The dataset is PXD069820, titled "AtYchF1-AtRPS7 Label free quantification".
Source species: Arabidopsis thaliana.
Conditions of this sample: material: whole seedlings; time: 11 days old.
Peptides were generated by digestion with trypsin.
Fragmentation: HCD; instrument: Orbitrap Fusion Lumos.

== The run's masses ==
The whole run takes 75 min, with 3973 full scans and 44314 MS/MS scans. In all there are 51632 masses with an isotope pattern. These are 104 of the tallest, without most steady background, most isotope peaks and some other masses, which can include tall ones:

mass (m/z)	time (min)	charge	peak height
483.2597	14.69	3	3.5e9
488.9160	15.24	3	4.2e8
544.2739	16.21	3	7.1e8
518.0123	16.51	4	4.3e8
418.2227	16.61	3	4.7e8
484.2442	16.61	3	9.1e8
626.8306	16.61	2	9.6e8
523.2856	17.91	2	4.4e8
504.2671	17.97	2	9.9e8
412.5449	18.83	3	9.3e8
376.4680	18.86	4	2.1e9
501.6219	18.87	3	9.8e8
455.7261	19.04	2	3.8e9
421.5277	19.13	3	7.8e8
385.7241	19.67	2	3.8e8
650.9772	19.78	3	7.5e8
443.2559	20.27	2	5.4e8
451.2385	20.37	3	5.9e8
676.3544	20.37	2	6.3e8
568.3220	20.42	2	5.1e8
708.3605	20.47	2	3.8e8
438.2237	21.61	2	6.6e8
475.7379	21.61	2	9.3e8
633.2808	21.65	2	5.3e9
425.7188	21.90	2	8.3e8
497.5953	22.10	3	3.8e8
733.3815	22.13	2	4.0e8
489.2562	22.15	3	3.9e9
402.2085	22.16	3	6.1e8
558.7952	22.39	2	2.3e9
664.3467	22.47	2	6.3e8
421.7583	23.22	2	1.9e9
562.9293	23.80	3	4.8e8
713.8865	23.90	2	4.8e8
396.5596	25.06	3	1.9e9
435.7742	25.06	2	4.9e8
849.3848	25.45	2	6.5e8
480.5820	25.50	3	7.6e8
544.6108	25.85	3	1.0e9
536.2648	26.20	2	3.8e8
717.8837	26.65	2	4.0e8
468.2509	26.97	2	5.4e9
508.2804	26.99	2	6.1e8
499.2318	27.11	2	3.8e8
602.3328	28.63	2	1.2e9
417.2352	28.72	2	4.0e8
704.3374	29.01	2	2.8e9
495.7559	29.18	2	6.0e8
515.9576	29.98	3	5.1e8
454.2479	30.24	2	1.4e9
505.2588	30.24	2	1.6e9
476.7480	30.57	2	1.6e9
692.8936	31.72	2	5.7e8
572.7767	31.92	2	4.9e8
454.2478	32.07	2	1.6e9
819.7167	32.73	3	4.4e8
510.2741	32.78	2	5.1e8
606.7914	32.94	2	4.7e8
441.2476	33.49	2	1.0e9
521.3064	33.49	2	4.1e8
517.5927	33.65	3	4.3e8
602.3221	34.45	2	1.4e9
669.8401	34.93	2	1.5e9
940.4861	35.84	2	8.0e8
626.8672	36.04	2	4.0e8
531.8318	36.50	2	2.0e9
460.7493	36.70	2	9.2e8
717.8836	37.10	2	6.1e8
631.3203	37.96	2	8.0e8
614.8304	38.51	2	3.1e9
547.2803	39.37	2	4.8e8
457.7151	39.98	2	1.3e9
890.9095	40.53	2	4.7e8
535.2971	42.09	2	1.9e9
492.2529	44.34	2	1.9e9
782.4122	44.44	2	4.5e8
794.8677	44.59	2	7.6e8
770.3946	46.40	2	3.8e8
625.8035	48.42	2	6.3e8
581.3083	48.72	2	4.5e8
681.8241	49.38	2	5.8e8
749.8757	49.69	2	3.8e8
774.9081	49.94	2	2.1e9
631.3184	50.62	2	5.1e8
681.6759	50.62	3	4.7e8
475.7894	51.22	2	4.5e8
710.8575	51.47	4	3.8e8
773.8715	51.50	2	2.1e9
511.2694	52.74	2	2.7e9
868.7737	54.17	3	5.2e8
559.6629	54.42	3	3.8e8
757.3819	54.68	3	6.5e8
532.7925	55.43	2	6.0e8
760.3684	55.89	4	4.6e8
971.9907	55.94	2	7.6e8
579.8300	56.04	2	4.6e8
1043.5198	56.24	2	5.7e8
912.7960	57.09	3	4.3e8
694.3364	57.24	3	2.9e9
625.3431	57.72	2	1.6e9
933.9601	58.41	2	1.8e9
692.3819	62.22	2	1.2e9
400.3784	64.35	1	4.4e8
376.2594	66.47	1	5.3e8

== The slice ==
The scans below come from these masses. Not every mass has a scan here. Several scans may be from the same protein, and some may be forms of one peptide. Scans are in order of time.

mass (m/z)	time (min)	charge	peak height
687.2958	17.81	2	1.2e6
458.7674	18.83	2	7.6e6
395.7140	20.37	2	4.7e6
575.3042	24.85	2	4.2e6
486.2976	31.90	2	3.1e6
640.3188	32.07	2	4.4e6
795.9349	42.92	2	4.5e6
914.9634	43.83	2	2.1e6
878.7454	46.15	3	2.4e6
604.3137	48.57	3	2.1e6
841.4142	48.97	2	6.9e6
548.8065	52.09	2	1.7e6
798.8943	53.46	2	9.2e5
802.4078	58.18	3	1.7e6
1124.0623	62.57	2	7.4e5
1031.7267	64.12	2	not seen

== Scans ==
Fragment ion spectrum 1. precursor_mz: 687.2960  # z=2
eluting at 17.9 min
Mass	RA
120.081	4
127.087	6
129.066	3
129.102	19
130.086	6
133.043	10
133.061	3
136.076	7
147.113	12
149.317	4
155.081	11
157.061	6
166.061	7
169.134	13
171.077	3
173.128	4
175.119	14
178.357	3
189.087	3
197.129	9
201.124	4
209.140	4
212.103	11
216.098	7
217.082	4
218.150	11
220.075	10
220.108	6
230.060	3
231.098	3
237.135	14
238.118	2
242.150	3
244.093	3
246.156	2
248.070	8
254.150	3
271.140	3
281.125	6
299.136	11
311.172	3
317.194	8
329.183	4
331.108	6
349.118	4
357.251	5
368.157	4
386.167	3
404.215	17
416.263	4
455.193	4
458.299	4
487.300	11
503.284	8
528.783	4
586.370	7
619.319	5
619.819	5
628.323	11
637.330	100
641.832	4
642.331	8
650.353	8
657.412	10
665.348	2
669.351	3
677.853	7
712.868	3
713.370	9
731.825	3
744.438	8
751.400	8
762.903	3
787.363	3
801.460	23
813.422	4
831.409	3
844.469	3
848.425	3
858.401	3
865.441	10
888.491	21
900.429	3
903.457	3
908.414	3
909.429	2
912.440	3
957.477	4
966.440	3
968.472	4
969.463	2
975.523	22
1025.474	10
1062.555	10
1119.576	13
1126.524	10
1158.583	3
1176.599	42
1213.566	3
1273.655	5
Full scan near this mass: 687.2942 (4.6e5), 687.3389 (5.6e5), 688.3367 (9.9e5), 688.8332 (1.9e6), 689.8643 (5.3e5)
Top candidate: C[+57.0215]STC[+57.0215]NTFVGEAK
Est. probability: 0.99
Peak identities:
m/z 120.081: immonium F
m/z 129.102: y1-H2O
m/z 130.086: y1-NH3
m/z 133.043: a1
m/z 147.113: y1
m/z 201.124: y2-NH3
m/z 218.150: y2
m/z 220.075: a2
m/z 230.060: b2-H2O
m/z 248.070: b2
m/z 329.183: y3-H2O
m/z 331.108: b3-H2O
m/z 349.118: b3
m/z 404.215: y4
m/z 503.284: y5
m/z 650.353: y6
m/z 751.400: y7
m/z 865.441: y8
m/z 1025.474: y9
m/z 1126.524: y10

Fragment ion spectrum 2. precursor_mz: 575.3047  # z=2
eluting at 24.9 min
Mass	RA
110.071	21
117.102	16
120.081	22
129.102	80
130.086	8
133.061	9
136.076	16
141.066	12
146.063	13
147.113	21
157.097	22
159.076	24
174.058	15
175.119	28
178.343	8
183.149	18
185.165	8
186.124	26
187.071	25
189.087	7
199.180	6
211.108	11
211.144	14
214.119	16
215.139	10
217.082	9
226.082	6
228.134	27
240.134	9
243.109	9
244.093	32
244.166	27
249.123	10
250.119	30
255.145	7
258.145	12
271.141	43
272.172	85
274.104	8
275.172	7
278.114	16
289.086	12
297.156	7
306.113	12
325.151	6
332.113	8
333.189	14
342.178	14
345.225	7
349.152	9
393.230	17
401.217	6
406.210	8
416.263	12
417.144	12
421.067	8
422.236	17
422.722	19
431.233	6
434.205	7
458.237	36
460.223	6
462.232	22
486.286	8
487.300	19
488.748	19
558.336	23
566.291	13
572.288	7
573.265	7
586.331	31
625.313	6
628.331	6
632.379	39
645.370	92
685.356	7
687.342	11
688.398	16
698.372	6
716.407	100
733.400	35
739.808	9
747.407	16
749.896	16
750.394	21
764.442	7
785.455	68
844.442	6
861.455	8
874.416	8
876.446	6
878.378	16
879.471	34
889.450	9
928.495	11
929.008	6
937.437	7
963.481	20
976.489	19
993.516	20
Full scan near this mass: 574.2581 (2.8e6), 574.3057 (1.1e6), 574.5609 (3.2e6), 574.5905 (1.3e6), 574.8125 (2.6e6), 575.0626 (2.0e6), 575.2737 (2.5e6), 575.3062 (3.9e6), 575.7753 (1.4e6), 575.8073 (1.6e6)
Top candidate: GVNYASAAAGIR
Est. probability: 0.99
Peak identities:
m/z 129.102: a2
m/z 136.076: immonium Y
m/z 157.097: b2
m/z 175.119: y1
m/z 214.119: internal AAA
m/z 271.141: b3
m/z 345.225: y3
m/z 349.152: internal NYA
m/z 406.210: a4
m/z 416.263: y4
m/z 431.233: y9-H2O^2+
m/z 434.205: b4
m/z 487.300: y5
m/z 488.748: y10-NH3^2+
m/z 558.336: y6
m/z 645.370: y7
m/z 716.407: y8
m/z 861.455: y9-H2O
m/z 879.471: y9
m/z 976.489: y10-NH3
m/z 993.516: y10
Looks chimeric with: VQNVVEKPHNDHLPLLEASR, 4+, precursor 574.56. Ions: b2 228.134, y3 333.189, b3 342.178, y4 462.232, y6 688.398, y7 785.455

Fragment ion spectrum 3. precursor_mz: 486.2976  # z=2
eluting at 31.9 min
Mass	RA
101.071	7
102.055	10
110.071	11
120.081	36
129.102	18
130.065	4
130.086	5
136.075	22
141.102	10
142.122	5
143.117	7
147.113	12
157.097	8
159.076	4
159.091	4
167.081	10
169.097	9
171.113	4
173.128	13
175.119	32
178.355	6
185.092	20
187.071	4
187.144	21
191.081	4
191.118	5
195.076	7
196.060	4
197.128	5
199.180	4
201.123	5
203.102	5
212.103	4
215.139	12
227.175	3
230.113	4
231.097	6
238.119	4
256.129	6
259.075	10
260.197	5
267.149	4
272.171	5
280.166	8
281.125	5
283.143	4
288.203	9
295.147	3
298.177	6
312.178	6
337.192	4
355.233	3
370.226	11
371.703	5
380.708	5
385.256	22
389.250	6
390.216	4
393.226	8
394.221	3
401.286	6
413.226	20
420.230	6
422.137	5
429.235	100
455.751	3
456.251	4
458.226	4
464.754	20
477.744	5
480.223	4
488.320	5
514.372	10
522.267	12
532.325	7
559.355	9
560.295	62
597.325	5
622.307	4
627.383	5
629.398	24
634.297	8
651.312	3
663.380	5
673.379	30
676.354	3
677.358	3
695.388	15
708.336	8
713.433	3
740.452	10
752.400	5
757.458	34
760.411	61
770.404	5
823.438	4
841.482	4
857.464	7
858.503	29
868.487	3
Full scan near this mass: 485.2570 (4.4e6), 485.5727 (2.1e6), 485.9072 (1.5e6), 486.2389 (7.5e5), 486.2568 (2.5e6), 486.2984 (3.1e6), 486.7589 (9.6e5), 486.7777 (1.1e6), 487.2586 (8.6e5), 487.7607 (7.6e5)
Top candidate: ITQDLILR
Est. probability: 0.99
Peak identities:
m/z 101.071: immonium Q
m/z 175.119: y1
m/z 187.144: a2
m/z 197.128: b2-H2O
m/z 215.139: b2
m/z 288.203: y2
m/z 370.226: y6-H2O^2+
m/z 401.286: y3
m/z 458.226: b4
m/z 514.372: y4
m/z 629.398: y5
m/z 757.458: y6
m/z 841.482: y7-NH3
m/z 858.503: y7

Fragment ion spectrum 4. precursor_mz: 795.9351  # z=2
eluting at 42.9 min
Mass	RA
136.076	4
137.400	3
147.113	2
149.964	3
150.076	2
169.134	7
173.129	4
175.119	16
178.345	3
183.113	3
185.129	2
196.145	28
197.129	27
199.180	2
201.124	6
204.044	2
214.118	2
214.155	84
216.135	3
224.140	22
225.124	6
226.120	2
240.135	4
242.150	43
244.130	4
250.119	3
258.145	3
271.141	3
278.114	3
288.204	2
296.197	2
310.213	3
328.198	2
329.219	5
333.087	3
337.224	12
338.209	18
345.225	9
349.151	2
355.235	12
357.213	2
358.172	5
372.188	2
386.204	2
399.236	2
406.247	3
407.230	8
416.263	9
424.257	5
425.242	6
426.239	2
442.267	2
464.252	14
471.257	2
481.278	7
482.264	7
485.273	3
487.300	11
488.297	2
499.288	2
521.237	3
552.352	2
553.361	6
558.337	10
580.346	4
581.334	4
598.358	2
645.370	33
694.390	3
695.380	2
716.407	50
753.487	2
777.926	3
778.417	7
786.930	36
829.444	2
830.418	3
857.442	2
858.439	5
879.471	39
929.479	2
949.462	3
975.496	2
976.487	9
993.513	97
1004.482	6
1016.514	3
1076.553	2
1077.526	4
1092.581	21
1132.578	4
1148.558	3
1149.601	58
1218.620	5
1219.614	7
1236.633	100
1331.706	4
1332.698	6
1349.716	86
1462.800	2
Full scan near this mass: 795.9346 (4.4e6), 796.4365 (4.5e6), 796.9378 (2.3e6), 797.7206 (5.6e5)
Compared with scan 2, the neutral mass is about 441.26 Da heavier. Shared peaks include that scan's y3, y4, y5, y6, y7, y8, y9 and y10. Moved by the same mass: scan 2's b2 to 598.358 (b6 here).
Top candidate: QILSGVNYASAAAGIR
Est. probability: 0.99
Peak identities:
m/z 136.076: immonium Y
m/z 173.129: internal LS-CO
m/z 175.119: y1
m/z 183.113: internal LS-H2O
m/z 201.124: internal LS
m/z 214.118: internal VN
m/z 214.155: a2
m/z 224.140: b2-H2O
m/z 225.124: b2-NH3
m/z 226.120: internal SGV-H2O
m/z 240.135: internal LSG-H2O
m/z 242.150: b2
m/z 244.130: internal SGV
m/z 250.119: internal NY-CO
m/z 258.145: internal LSG
m/z 271.141: internal GVN
m/z 278.114: internal NY
m/z 288.204: y2
m/z 328.198: y3-NH3
m/z 337.224: b3-H2O
m/z 338.209: b3-NH3
m/z 345.225: y3
m/z 349.151: internal NYA
m/z 355.235: b3
m/z 357.213: internal LSGV
m/z 358.172: internal SGVN
m/z 399.236: y4-NH3
m/z 416.263: y4
m/z 424.257: b4-H2O
m/z 425.242: b4-NH3
m/z 442.267: b4
m/z 481.278: b5-H2O
m/z 482.264: b5-NH3
m/z 487.300: y5
m/z 499.288: b5
m/z 558.337: y6
m/z 580.346: b6-H2O
m/z 581.334: b6-NH3
m/z 598.358: b6
m/z 645.370: y7
m/z 694.390: b7-H2O
m/z 695.380: b7-NH3
m/z 716.407: y8
m/z 786.930: prec-H2O^2+
m/z 858.439: b8-NH3
m/z 879.471: y9
m/z 929.479: b9-NH3
m/z 975.496: y10-H2O
m/z 976.487: y10-NH3
m/z 993.513: y10
m/z 1016.514: b10-NH3
m/z 1092.581: y11
m/z 1132.578: y12-NH3
m/z 1149.601: y12
m/z 1218.620: y13-H2O
m/z 1219.614: y13-NH3
m/z 1236.633: y13
m/z 1331.706: y14-H2O
m/z 1332.698: y14-NH3
m/z 1349.716: y14
m/z 1462.800: y15

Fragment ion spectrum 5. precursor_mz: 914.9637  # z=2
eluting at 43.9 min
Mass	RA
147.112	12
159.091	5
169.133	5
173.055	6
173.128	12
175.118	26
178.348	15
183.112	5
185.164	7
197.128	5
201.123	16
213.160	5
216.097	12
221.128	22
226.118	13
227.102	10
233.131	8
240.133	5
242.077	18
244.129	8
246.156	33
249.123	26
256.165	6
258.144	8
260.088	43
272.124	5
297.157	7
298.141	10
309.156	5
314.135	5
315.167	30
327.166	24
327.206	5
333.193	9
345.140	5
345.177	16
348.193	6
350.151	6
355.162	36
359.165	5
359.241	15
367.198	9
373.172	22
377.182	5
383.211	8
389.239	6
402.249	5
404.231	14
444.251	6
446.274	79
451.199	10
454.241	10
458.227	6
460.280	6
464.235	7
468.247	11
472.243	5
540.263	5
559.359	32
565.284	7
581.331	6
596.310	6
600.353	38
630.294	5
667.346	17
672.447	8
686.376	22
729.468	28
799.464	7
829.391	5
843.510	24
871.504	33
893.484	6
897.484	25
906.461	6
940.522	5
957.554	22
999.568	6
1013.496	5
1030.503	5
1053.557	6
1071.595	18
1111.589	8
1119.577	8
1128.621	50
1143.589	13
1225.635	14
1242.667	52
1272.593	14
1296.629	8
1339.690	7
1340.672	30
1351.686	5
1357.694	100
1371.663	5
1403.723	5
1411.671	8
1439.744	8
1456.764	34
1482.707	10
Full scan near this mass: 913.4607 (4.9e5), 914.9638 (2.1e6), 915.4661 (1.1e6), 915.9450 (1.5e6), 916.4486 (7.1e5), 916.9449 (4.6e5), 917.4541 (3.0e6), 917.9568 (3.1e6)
Top candidate: GDSLVDNGNNNGLISIAR
Est. probability: 0.99
Peak identities:
m/z 173.055: b2
m/z 173.128: internal SL-CO
m/z 175.118: y1
m/z 183.112: internal SL-H2O
m/z 185.164: internal LV-CO
m/z 201.123: internal SL
m/z 213.160: internal LV
m/z 242.077: b3-H2O
m/z 246.156: y2
m/z 260.088: b3
m/z 345.177: a4
m/z 355.162: b4-H2O
m/z 359.241: y3
m/z 373.172: b4
m/z 444.251: a5
m/z 446.274: y4
m/z 472.243: b5
m/z 559.359: y5
m/z 672.447: y6
m/z 729.468: y7
m/z 843.510: y8
m/z 906.461: prec-NH3^2+
m/z 940.522: y9-NH3
m/z 957.554: y9
m/z 1071.595: y10
m/z 1111.589: y11-NH3
m/z 1128.621: y11
m/z 1225.635: y12-NH3
m/z 1242.667: y12
m/z 1339.690: y13-H2O
m/z 1340.672: y13-NH3
m/z 1357.694: y13
m/z 1439.744: y14-NH3
m/z 1456.764: y14

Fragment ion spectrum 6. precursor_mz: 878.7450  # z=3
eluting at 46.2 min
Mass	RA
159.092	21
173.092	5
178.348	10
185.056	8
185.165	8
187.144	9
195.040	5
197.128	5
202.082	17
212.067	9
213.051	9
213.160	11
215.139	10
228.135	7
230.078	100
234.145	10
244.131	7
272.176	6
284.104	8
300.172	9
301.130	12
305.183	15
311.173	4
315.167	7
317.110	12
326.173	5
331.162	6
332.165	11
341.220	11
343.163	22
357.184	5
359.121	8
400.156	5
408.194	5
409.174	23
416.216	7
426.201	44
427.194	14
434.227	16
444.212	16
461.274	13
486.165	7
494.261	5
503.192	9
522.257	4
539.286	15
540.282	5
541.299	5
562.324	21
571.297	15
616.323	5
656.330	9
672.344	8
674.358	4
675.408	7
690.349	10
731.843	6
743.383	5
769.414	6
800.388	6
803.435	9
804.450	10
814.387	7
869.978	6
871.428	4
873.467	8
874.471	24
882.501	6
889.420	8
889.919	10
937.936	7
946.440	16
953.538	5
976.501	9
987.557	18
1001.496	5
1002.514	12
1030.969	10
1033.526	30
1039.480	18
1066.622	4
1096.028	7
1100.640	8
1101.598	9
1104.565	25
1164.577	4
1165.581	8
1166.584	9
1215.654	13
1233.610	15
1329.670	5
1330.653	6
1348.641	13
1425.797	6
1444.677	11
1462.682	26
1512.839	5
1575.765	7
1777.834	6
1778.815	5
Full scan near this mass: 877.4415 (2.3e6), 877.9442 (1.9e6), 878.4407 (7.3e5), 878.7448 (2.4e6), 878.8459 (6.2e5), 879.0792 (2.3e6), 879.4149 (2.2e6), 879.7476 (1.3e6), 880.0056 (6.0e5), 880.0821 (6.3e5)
Top candidate: DNLTLWNSDINDEAGGDEIKEASK
Est. probability: 0.99
Peak identities:
m/z 159.092: immonium W
m/z 187.144: internal LT-CO
m/z 197.128: internal LT-H2O
m/z 202.082: a2
m/z 212.067: b2-H2O
m/z 213.051: b2-NH3
m/z 215.139: internal LT
m/z 228.135: internal NL
m/z 230.078: b2
m/z 234.145: y2
m/z 272.176: internal LW-CO
m/z 300.172: internal LW
m/z 301.130: internal WN
m/z 305.183: y3
m/z 315.167: a3
m/z 317.110: internal NSD
m/z 343.163: b3
m/z 359.121: internal NDE
m/z 416.216: y4-H2O
m/z 426.201: b4-H2O
m/z 427.194: b4-NH3
m/z 434.227: y4
m/z 444.212: b4
m/z 503.192: internal WNSD
m/z 539.286: b5-H2O
m/z 540.282: b5-NH3
m/z 562.324: y5
m/z 675.408: y6
m/z 731.843: y14^2+
m/z 743.383: b6
m/z 804.450: y7
m/z 889.420: y17^2+
m/z 889.919: y17^2+ isotope
m/z 937.936: y18-NH3^2+
m/z 946.440: y18^2+
m/z 976.501: y9
m/z 1030.969: y19-NH3^2+
m/z 1033.526: y10
m/z 1039.480: y19^2+
m/z 1096.028: y20^2+
m/z 1104.565: y11
m/z 1233.610: y12
m/z 1348.641: y13
m/z 1444.677: y14-H2O
m/z 1462.682: y14
m/z 1575.765: y15
m/z 1777.834: y17
Looks chimeric with: KDSPLDIIAINDTGGVK, 2+, precursor 878.48. Ions: b2 244.131, b3 331.162, y5 461.274, b6 656.330, y7 690.349, b7 769.414, y8 803.435, y9 874.471, b8 882.501, b9 953.538, y10 987.557, b10 1066.622, y11 1100.640, y15 1512.839

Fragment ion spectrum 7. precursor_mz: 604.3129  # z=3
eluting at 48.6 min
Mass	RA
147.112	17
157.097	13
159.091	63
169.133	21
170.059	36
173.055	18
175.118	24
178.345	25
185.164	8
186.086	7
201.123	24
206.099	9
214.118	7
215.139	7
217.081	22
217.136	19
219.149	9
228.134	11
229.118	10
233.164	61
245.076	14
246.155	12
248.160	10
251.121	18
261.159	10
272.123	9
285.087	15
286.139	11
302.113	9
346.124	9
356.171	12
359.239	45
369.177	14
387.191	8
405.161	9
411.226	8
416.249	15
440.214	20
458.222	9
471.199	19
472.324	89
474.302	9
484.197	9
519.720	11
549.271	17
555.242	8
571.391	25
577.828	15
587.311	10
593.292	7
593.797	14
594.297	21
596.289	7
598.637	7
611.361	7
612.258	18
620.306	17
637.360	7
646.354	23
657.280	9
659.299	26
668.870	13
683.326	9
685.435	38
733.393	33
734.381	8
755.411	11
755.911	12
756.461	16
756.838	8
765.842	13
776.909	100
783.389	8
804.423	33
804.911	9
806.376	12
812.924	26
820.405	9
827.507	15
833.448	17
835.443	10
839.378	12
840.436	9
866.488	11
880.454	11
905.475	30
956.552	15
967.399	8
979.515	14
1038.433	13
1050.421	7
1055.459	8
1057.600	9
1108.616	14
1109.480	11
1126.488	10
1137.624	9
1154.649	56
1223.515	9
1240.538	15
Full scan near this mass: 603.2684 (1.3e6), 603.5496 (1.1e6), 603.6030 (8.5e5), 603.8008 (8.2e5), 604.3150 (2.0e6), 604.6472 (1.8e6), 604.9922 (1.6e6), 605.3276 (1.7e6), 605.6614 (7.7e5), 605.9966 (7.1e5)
Top candidate: WDAFHPTEAANVIIAR
Est. probability: 0.99
Peak identities:
m/z 159.091: immonium W
m/z 175.118: y1
m/z 246.155: y2
m/z 272.123: internal EAA
m/z 302.113: b2
m/z 356.171: internal AFH
m/z 359.239: y3
m/z 471.199: internal DAFH
m/z 472.324: y4
m/z 571.391: y5
m/z 577.828: y11^2+
m/z 598.637: prec-NH3^3+
m/z 612.258: b11-NH3^2+
m/z 646.354: y12^2+
m/z 657.280: b5
m/z 685.435: y6
m/z 755.411: y14^2+
m/z 755.911: y14^2+ isotope
m/z 783.389: b14^2+
m/z 812.924: y15^2+
m/z 827.507: y8
m/z 956.552: y9
m/z 1055.459: b9
m/z 1057.600: y10
m/z 1126.488: b10
m/z 1137.624: y11-NH3
m/z 1154.649: y11
m/z 1223.515: b11-NH3
m/z 1240.538: b11

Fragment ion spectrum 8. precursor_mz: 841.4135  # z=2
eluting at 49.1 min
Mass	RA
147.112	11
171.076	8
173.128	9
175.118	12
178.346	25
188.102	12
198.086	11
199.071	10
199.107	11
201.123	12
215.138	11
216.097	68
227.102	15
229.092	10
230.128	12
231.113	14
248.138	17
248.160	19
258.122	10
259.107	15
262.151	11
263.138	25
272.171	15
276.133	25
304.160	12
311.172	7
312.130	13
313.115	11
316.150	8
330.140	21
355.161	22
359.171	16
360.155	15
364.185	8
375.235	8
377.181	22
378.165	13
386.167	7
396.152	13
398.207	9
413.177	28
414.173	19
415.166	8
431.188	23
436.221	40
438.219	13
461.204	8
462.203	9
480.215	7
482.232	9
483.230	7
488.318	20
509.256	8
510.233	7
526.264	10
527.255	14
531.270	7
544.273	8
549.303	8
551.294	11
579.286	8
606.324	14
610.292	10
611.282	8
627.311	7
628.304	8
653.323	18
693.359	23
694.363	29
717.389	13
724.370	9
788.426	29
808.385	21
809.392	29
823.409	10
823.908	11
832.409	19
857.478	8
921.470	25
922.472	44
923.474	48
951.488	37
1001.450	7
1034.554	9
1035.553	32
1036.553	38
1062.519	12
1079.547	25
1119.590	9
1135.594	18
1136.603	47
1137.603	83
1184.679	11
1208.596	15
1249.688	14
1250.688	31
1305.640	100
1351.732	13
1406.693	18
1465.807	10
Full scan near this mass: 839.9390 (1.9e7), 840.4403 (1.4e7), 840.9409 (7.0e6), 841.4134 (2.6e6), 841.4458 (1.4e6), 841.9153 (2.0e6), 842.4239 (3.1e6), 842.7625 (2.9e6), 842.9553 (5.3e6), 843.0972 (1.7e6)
Top candidate: QFTPEQYANDLISR
Est. probability: 0.99
Peak identities:
m/z 175.118: y1
m/z 248.138: a2
m/z 258.122: b2-H2O
m/z 259.107: b2-NH3
m/z 262.151: y2
m/z 276.133: b2
m/z 355.161: internal PEQ
m/z 359.171: b3-H2O
m/z 360.155: b3-NH3
m/z 375.235: y3
m/z 377.181: b3
m/z 488.318: y4
m/z 531.270: y9-H2O^2+
m/z 653.323: y11^2+
m/z 717.389: y6
m/z 788.426: y7
m/z 832.409: prec-H2O^2+
m/z 951.488: y8
m/z 1062.519: y9-NH3
m/z 1079.547: y9
m/z 1208.596: y10
m/z 1305.640: y11
m/z 1406.693: y12
Looks chimeric with: TNNTLTIIDSGIGMTK, 2+, precursor 839.94. Ions: y1 147.112, b2 216.097, y2 248.160, b3 330.140, b4 431.188, y4 436.221, b5 544.273, y5 549.303, y6 606.324, y7 693.359, y8 808.385, y9 921.470, y10 1034.554, y11 1135.594

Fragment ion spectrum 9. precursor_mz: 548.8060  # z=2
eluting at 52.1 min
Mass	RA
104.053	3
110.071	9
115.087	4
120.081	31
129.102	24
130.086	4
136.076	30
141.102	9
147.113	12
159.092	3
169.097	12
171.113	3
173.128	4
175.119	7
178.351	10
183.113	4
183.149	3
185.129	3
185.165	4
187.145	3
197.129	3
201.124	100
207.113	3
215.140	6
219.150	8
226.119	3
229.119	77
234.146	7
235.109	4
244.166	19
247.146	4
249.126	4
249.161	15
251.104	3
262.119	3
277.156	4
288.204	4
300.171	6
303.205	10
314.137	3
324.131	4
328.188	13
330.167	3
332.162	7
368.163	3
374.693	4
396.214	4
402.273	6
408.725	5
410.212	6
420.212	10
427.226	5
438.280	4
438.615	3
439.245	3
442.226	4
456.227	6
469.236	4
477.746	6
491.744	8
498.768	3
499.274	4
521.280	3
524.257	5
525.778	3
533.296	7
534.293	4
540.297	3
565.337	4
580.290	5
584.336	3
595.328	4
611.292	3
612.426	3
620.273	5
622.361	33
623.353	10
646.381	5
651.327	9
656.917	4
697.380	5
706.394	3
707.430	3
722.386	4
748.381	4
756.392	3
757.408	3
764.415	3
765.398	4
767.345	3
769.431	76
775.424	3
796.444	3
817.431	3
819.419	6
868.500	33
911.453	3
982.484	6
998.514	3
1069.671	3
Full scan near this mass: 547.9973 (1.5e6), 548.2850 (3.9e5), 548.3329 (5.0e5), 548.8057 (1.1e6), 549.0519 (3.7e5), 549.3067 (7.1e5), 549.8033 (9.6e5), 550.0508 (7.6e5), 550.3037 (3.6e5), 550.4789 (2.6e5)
Top candidate: DLVFGYVGVK
Est. probability: 0.99
Peak identities:
m/z 120.081: immonium F
m/z 129.102: y1-H2O
m/z 130.086: y1-NH3
m/z 136.076: immonium Y
m/z 147.113: y1
m/z 201.124: a2
m/z 219.150: internal VF-CO
m/z 229.119: b2
m/z 247.146: internal VF
m/z 303.205: y3
m/z 328.188: b3
m/z 368.163: internal FGY
m/z 402.273: y4
m/z 540.297: prec-NH3^2+
m/z 565.337: y5
m/z 622.361: y6
m/z 769.431: y7
m/z 868.500: y8

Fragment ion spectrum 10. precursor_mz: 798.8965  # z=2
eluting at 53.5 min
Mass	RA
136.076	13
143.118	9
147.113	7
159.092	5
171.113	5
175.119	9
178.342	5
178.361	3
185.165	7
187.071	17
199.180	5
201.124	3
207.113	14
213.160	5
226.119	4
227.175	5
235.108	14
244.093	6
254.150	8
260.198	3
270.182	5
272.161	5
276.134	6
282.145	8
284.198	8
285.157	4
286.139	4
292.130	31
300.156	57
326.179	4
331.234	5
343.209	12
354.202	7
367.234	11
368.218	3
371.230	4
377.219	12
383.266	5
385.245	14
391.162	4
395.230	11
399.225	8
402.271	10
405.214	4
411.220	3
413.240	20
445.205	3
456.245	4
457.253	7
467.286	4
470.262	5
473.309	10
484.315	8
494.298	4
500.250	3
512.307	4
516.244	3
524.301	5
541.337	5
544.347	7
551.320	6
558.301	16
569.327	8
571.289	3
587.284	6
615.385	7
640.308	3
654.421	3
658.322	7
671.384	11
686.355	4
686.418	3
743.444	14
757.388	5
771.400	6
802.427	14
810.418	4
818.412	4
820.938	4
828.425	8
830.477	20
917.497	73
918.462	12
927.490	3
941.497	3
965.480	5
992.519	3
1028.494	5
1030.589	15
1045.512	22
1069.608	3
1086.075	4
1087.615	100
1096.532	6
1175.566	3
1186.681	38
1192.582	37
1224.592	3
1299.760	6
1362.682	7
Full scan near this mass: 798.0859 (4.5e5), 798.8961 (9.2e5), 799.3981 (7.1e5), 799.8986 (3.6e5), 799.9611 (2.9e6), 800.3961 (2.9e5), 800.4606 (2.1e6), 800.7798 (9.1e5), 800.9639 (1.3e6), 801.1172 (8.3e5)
Top candidate: AYGIFQDMITNPAR
Est. probability: 0.99
Peak identities:
m/z 136.076: immonium Y
m/z 175.119: y1
m/z 207.113: a2
m/z 235.108: b2
m/z 292.130: b3
m/z 343.209: y3
m/z 377.219: a4
m/z 391.162: internal FQD
m/z 405.214: b4
m/z 457.253: y4
m/z 558.301: y5
m/z 671.384: y6
m/z 802.427: y7
m/z 1028.494: y9-NH3
m/z 1045.512: y9
m/z 1192.582: y10
m/z 1362.682: y12

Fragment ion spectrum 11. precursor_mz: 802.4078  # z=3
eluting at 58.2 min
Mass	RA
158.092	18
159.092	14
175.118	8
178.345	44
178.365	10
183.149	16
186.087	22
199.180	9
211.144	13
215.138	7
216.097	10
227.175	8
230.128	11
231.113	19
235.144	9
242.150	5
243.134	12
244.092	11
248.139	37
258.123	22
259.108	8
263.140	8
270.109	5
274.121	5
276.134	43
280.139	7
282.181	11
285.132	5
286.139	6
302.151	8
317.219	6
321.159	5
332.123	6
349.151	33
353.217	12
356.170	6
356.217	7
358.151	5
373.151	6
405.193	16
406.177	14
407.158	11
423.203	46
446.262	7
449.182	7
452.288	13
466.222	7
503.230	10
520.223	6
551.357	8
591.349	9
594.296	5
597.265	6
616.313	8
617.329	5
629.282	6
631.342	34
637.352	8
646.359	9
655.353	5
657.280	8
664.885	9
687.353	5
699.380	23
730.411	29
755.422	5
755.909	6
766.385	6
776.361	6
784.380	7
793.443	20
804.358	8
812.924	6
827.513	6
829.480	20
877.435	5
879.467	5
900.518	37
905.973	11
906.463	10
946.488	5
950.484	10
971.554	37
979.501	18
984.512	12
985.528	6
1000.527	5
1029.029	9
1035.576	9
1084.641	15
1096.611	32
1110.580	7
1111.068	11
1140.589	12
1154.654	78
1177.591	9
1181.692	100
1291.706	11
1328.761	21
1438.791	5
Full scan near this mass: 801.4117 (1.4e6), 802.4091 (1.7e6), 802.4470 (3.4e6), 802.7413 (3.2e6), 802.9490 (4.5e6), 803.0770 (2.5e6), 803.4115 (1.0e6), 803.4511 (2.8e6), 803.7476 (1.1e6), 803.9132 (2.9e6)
Relative to scan 7, the neutral mass is about 594.28 Da heavier. The peaks in common include scan 7's y1, y8, y11, y12^2+, y14^2+ and y15^2+.
Top candidate: NAYVFWDAFHPTEAANVIIAR
Est. probability: 0.99
Peak identities:
m/z 158.092: a2
m/z 159.092: immonium W
m/z 175.118: y1
m/z 186.087: b2
m/z 321.159: a3
m/z 332.123: b3-NH3
m/z 349.151: b3
m/z 356.170: internal AFH
m/z 373.151: internal WDA
m/z 449.182: internal FWD
m/z 520.223: internal FWDA
m/z 637.352: y12-H2O^2+
m/z 646.359: y12^2+
m/z 755.422: y14^2+
m/z 812.924: y15^2+
m/z 827.513: y8
m/z 905.973: y16^2+
m/z 979.501: y17^2+
m/z 1029.029: y18^2+
m/z 1110.580: y19^2+
m/z 1154.654: y11
m/z 1291.706: y12
m/z 1438.791: y13
Looks chimeric with: QFFPLAAVVGQEGIK, 2+, precursor 802.45. Ions: b2 276.134, y3 317.219, b3 423.203, y4 446.262, y6 631.342, y7 730.411, y8 829.480, y9 900.518, y10 971.554, y11 1084.641, y12 1181.692, y13 1328.761

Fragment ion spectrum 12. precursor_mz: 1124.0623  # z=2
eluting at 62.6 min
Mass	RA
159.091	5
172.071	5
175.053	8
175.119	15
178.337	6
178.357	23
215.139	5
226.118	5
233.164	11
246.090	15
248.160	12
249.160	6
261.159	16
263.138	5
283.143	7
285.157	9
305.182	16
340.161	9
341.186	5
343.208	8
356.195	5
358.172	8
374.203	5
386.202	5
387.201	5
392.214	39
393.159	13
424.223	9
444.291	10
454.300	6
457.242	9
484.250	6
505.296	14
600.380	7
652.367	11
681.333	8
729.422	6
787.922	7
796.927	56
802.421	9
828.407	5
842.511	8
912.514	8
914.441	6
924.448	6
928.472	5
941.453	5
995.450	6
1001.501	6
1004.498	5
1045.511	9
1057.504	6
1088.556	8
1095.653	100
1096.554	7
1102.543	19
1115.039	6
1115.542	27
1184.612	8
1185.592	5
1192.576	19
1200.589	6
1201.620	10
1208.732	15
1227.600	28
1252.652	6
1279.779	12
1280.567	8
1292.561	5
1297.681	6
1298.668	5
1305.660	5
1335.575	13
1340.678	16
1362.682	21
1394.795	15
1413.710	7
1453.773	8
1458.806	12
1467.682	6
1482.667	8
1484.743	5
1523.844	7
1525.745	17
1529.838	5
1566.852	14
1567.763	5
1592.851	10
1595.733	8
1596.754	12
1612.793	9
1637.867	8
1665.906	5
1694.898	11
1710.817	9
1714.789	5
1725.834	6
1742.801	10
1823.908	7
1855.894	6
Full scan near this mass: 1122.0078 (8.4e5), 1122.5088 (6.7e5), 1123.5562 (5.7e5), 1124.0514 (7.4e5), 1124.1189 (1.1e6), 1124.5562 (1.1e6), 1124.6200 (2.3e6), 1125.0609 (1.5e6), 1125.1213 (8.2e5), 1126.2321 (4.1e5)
Relative to scan 10, the neutral mass is about 650.33 Da heavier. The peaks in common include that scan's y1, y3, y7, y9, y10 and y12.
Top candidate: FIYINAYGIFQDMITNPAR
Est. probability: 0.90
Peak identities:
m/z 175.119: y1
m/z 233.164: a2
m/z 261.159: b2
m/z 343.208: y3
m/z 424.223: b3
m/z 802.421: y7
m/z 1045.511: y9
m/z 1115.542: prec-NH3^2+
m/z 1184.612: b10-H2O
m/z 1185.592: b10-NH3
m/z 1192.576: y10
m/z 1305.660: y11
m/z 1362.682: y12
m/z 1525.745: y13
m/z 1710.817: y15
m/z 1823.908: y16
Looks chimeric with: GALNVGAVLILPEGFELAPPDR, 2+, precursor 1124.62. Ions: b4 356.195, y3 387.201, y4 484.250, y9 1001.501, y11 1227.600, y12 1340.678, y13 1453.773, y14 1566.852

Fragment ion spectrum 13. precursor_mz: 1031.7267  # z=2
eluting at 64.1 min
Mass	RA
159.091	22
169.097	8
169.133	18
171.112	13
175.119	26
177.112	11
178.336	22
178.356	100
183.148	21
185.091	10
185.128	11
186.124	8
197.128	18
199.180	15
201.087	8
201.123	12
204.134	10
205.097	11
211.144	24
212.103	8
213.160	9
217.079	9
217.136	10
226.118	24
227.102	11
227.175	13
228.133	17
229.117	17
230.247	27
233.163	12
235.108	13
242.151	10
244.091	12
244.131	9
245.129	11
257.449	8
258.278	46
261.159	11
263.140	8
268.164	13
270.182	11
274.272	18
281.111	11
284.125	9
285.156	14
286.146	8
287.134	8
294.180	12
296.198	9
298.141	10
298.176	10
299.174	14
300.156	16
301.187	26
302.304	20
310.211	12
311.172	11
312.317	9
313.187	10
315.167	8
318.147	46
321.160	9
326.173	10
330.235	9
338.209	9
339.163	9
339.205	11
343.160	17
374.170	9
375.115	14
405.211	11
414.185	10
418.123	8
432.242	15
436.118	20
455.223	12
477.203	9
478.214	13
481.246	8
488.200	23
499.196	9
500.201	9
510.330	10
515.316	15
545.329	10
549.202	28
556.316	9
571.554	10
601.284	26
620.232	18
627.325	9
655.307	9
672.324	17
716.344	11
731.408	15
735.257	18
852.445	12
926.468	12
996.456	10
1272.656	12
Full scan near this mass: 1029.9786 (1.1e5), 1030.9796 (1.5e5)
Top candidate: no confident match

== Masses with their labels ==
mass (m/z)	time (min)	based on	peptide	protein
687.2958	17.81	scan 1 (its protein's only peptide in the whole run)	C[+57.0215]STC[+57.0215]NTFVGEAK	U1-type domain-containing protein (A0A5S9WJE2) (rests on one peptide)
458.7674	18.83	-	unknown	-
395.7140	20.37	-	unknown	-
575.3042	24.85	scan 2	GVNYASAAAGIR	At1g29670 (or a close relative)
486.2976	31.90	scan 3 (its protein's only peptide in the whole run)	ITQDLILR	CAR10 (rests on one peptide)
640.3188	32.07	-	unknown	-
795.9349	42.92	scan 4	QILSGVNYASAAAGIR	At1g29670
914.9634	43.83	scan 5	GDSLVDNGNNNGLISIAR	At1g29670
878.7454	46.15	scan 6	DNLTLWNSDINDEAGGDEIKEASK	GRF7
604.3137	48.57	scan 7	WDAFHPTEAANVIIAR	At1g29670
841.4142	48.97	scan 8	QFTPEQYANDLISR	At1g29670
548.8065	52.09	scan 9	DLVFGYVGVK	PDIL5-2
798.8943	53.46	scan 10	AYGIFQDMITNPAR	At1g29670
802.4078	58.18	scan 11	NAYVFWDAFHPTEAANVIIAR	At1g29670
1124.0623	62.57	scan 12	FIYINAYGIFQDMITNPAR	At1g29670
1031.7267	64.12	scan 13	unknown	-

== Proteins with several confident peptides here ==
- Scans 2, 4, 5, 7, 8, 10, 11 and 12: 8 peptides of GDSL esterase/lipase At1g29670 (At1g29670, Q9C7N4). These scans cover residues 37-54, 101-116, 186-199, 270-288 and 321-341 of its 363 residues. 1 of the peptides could also come from a close relative.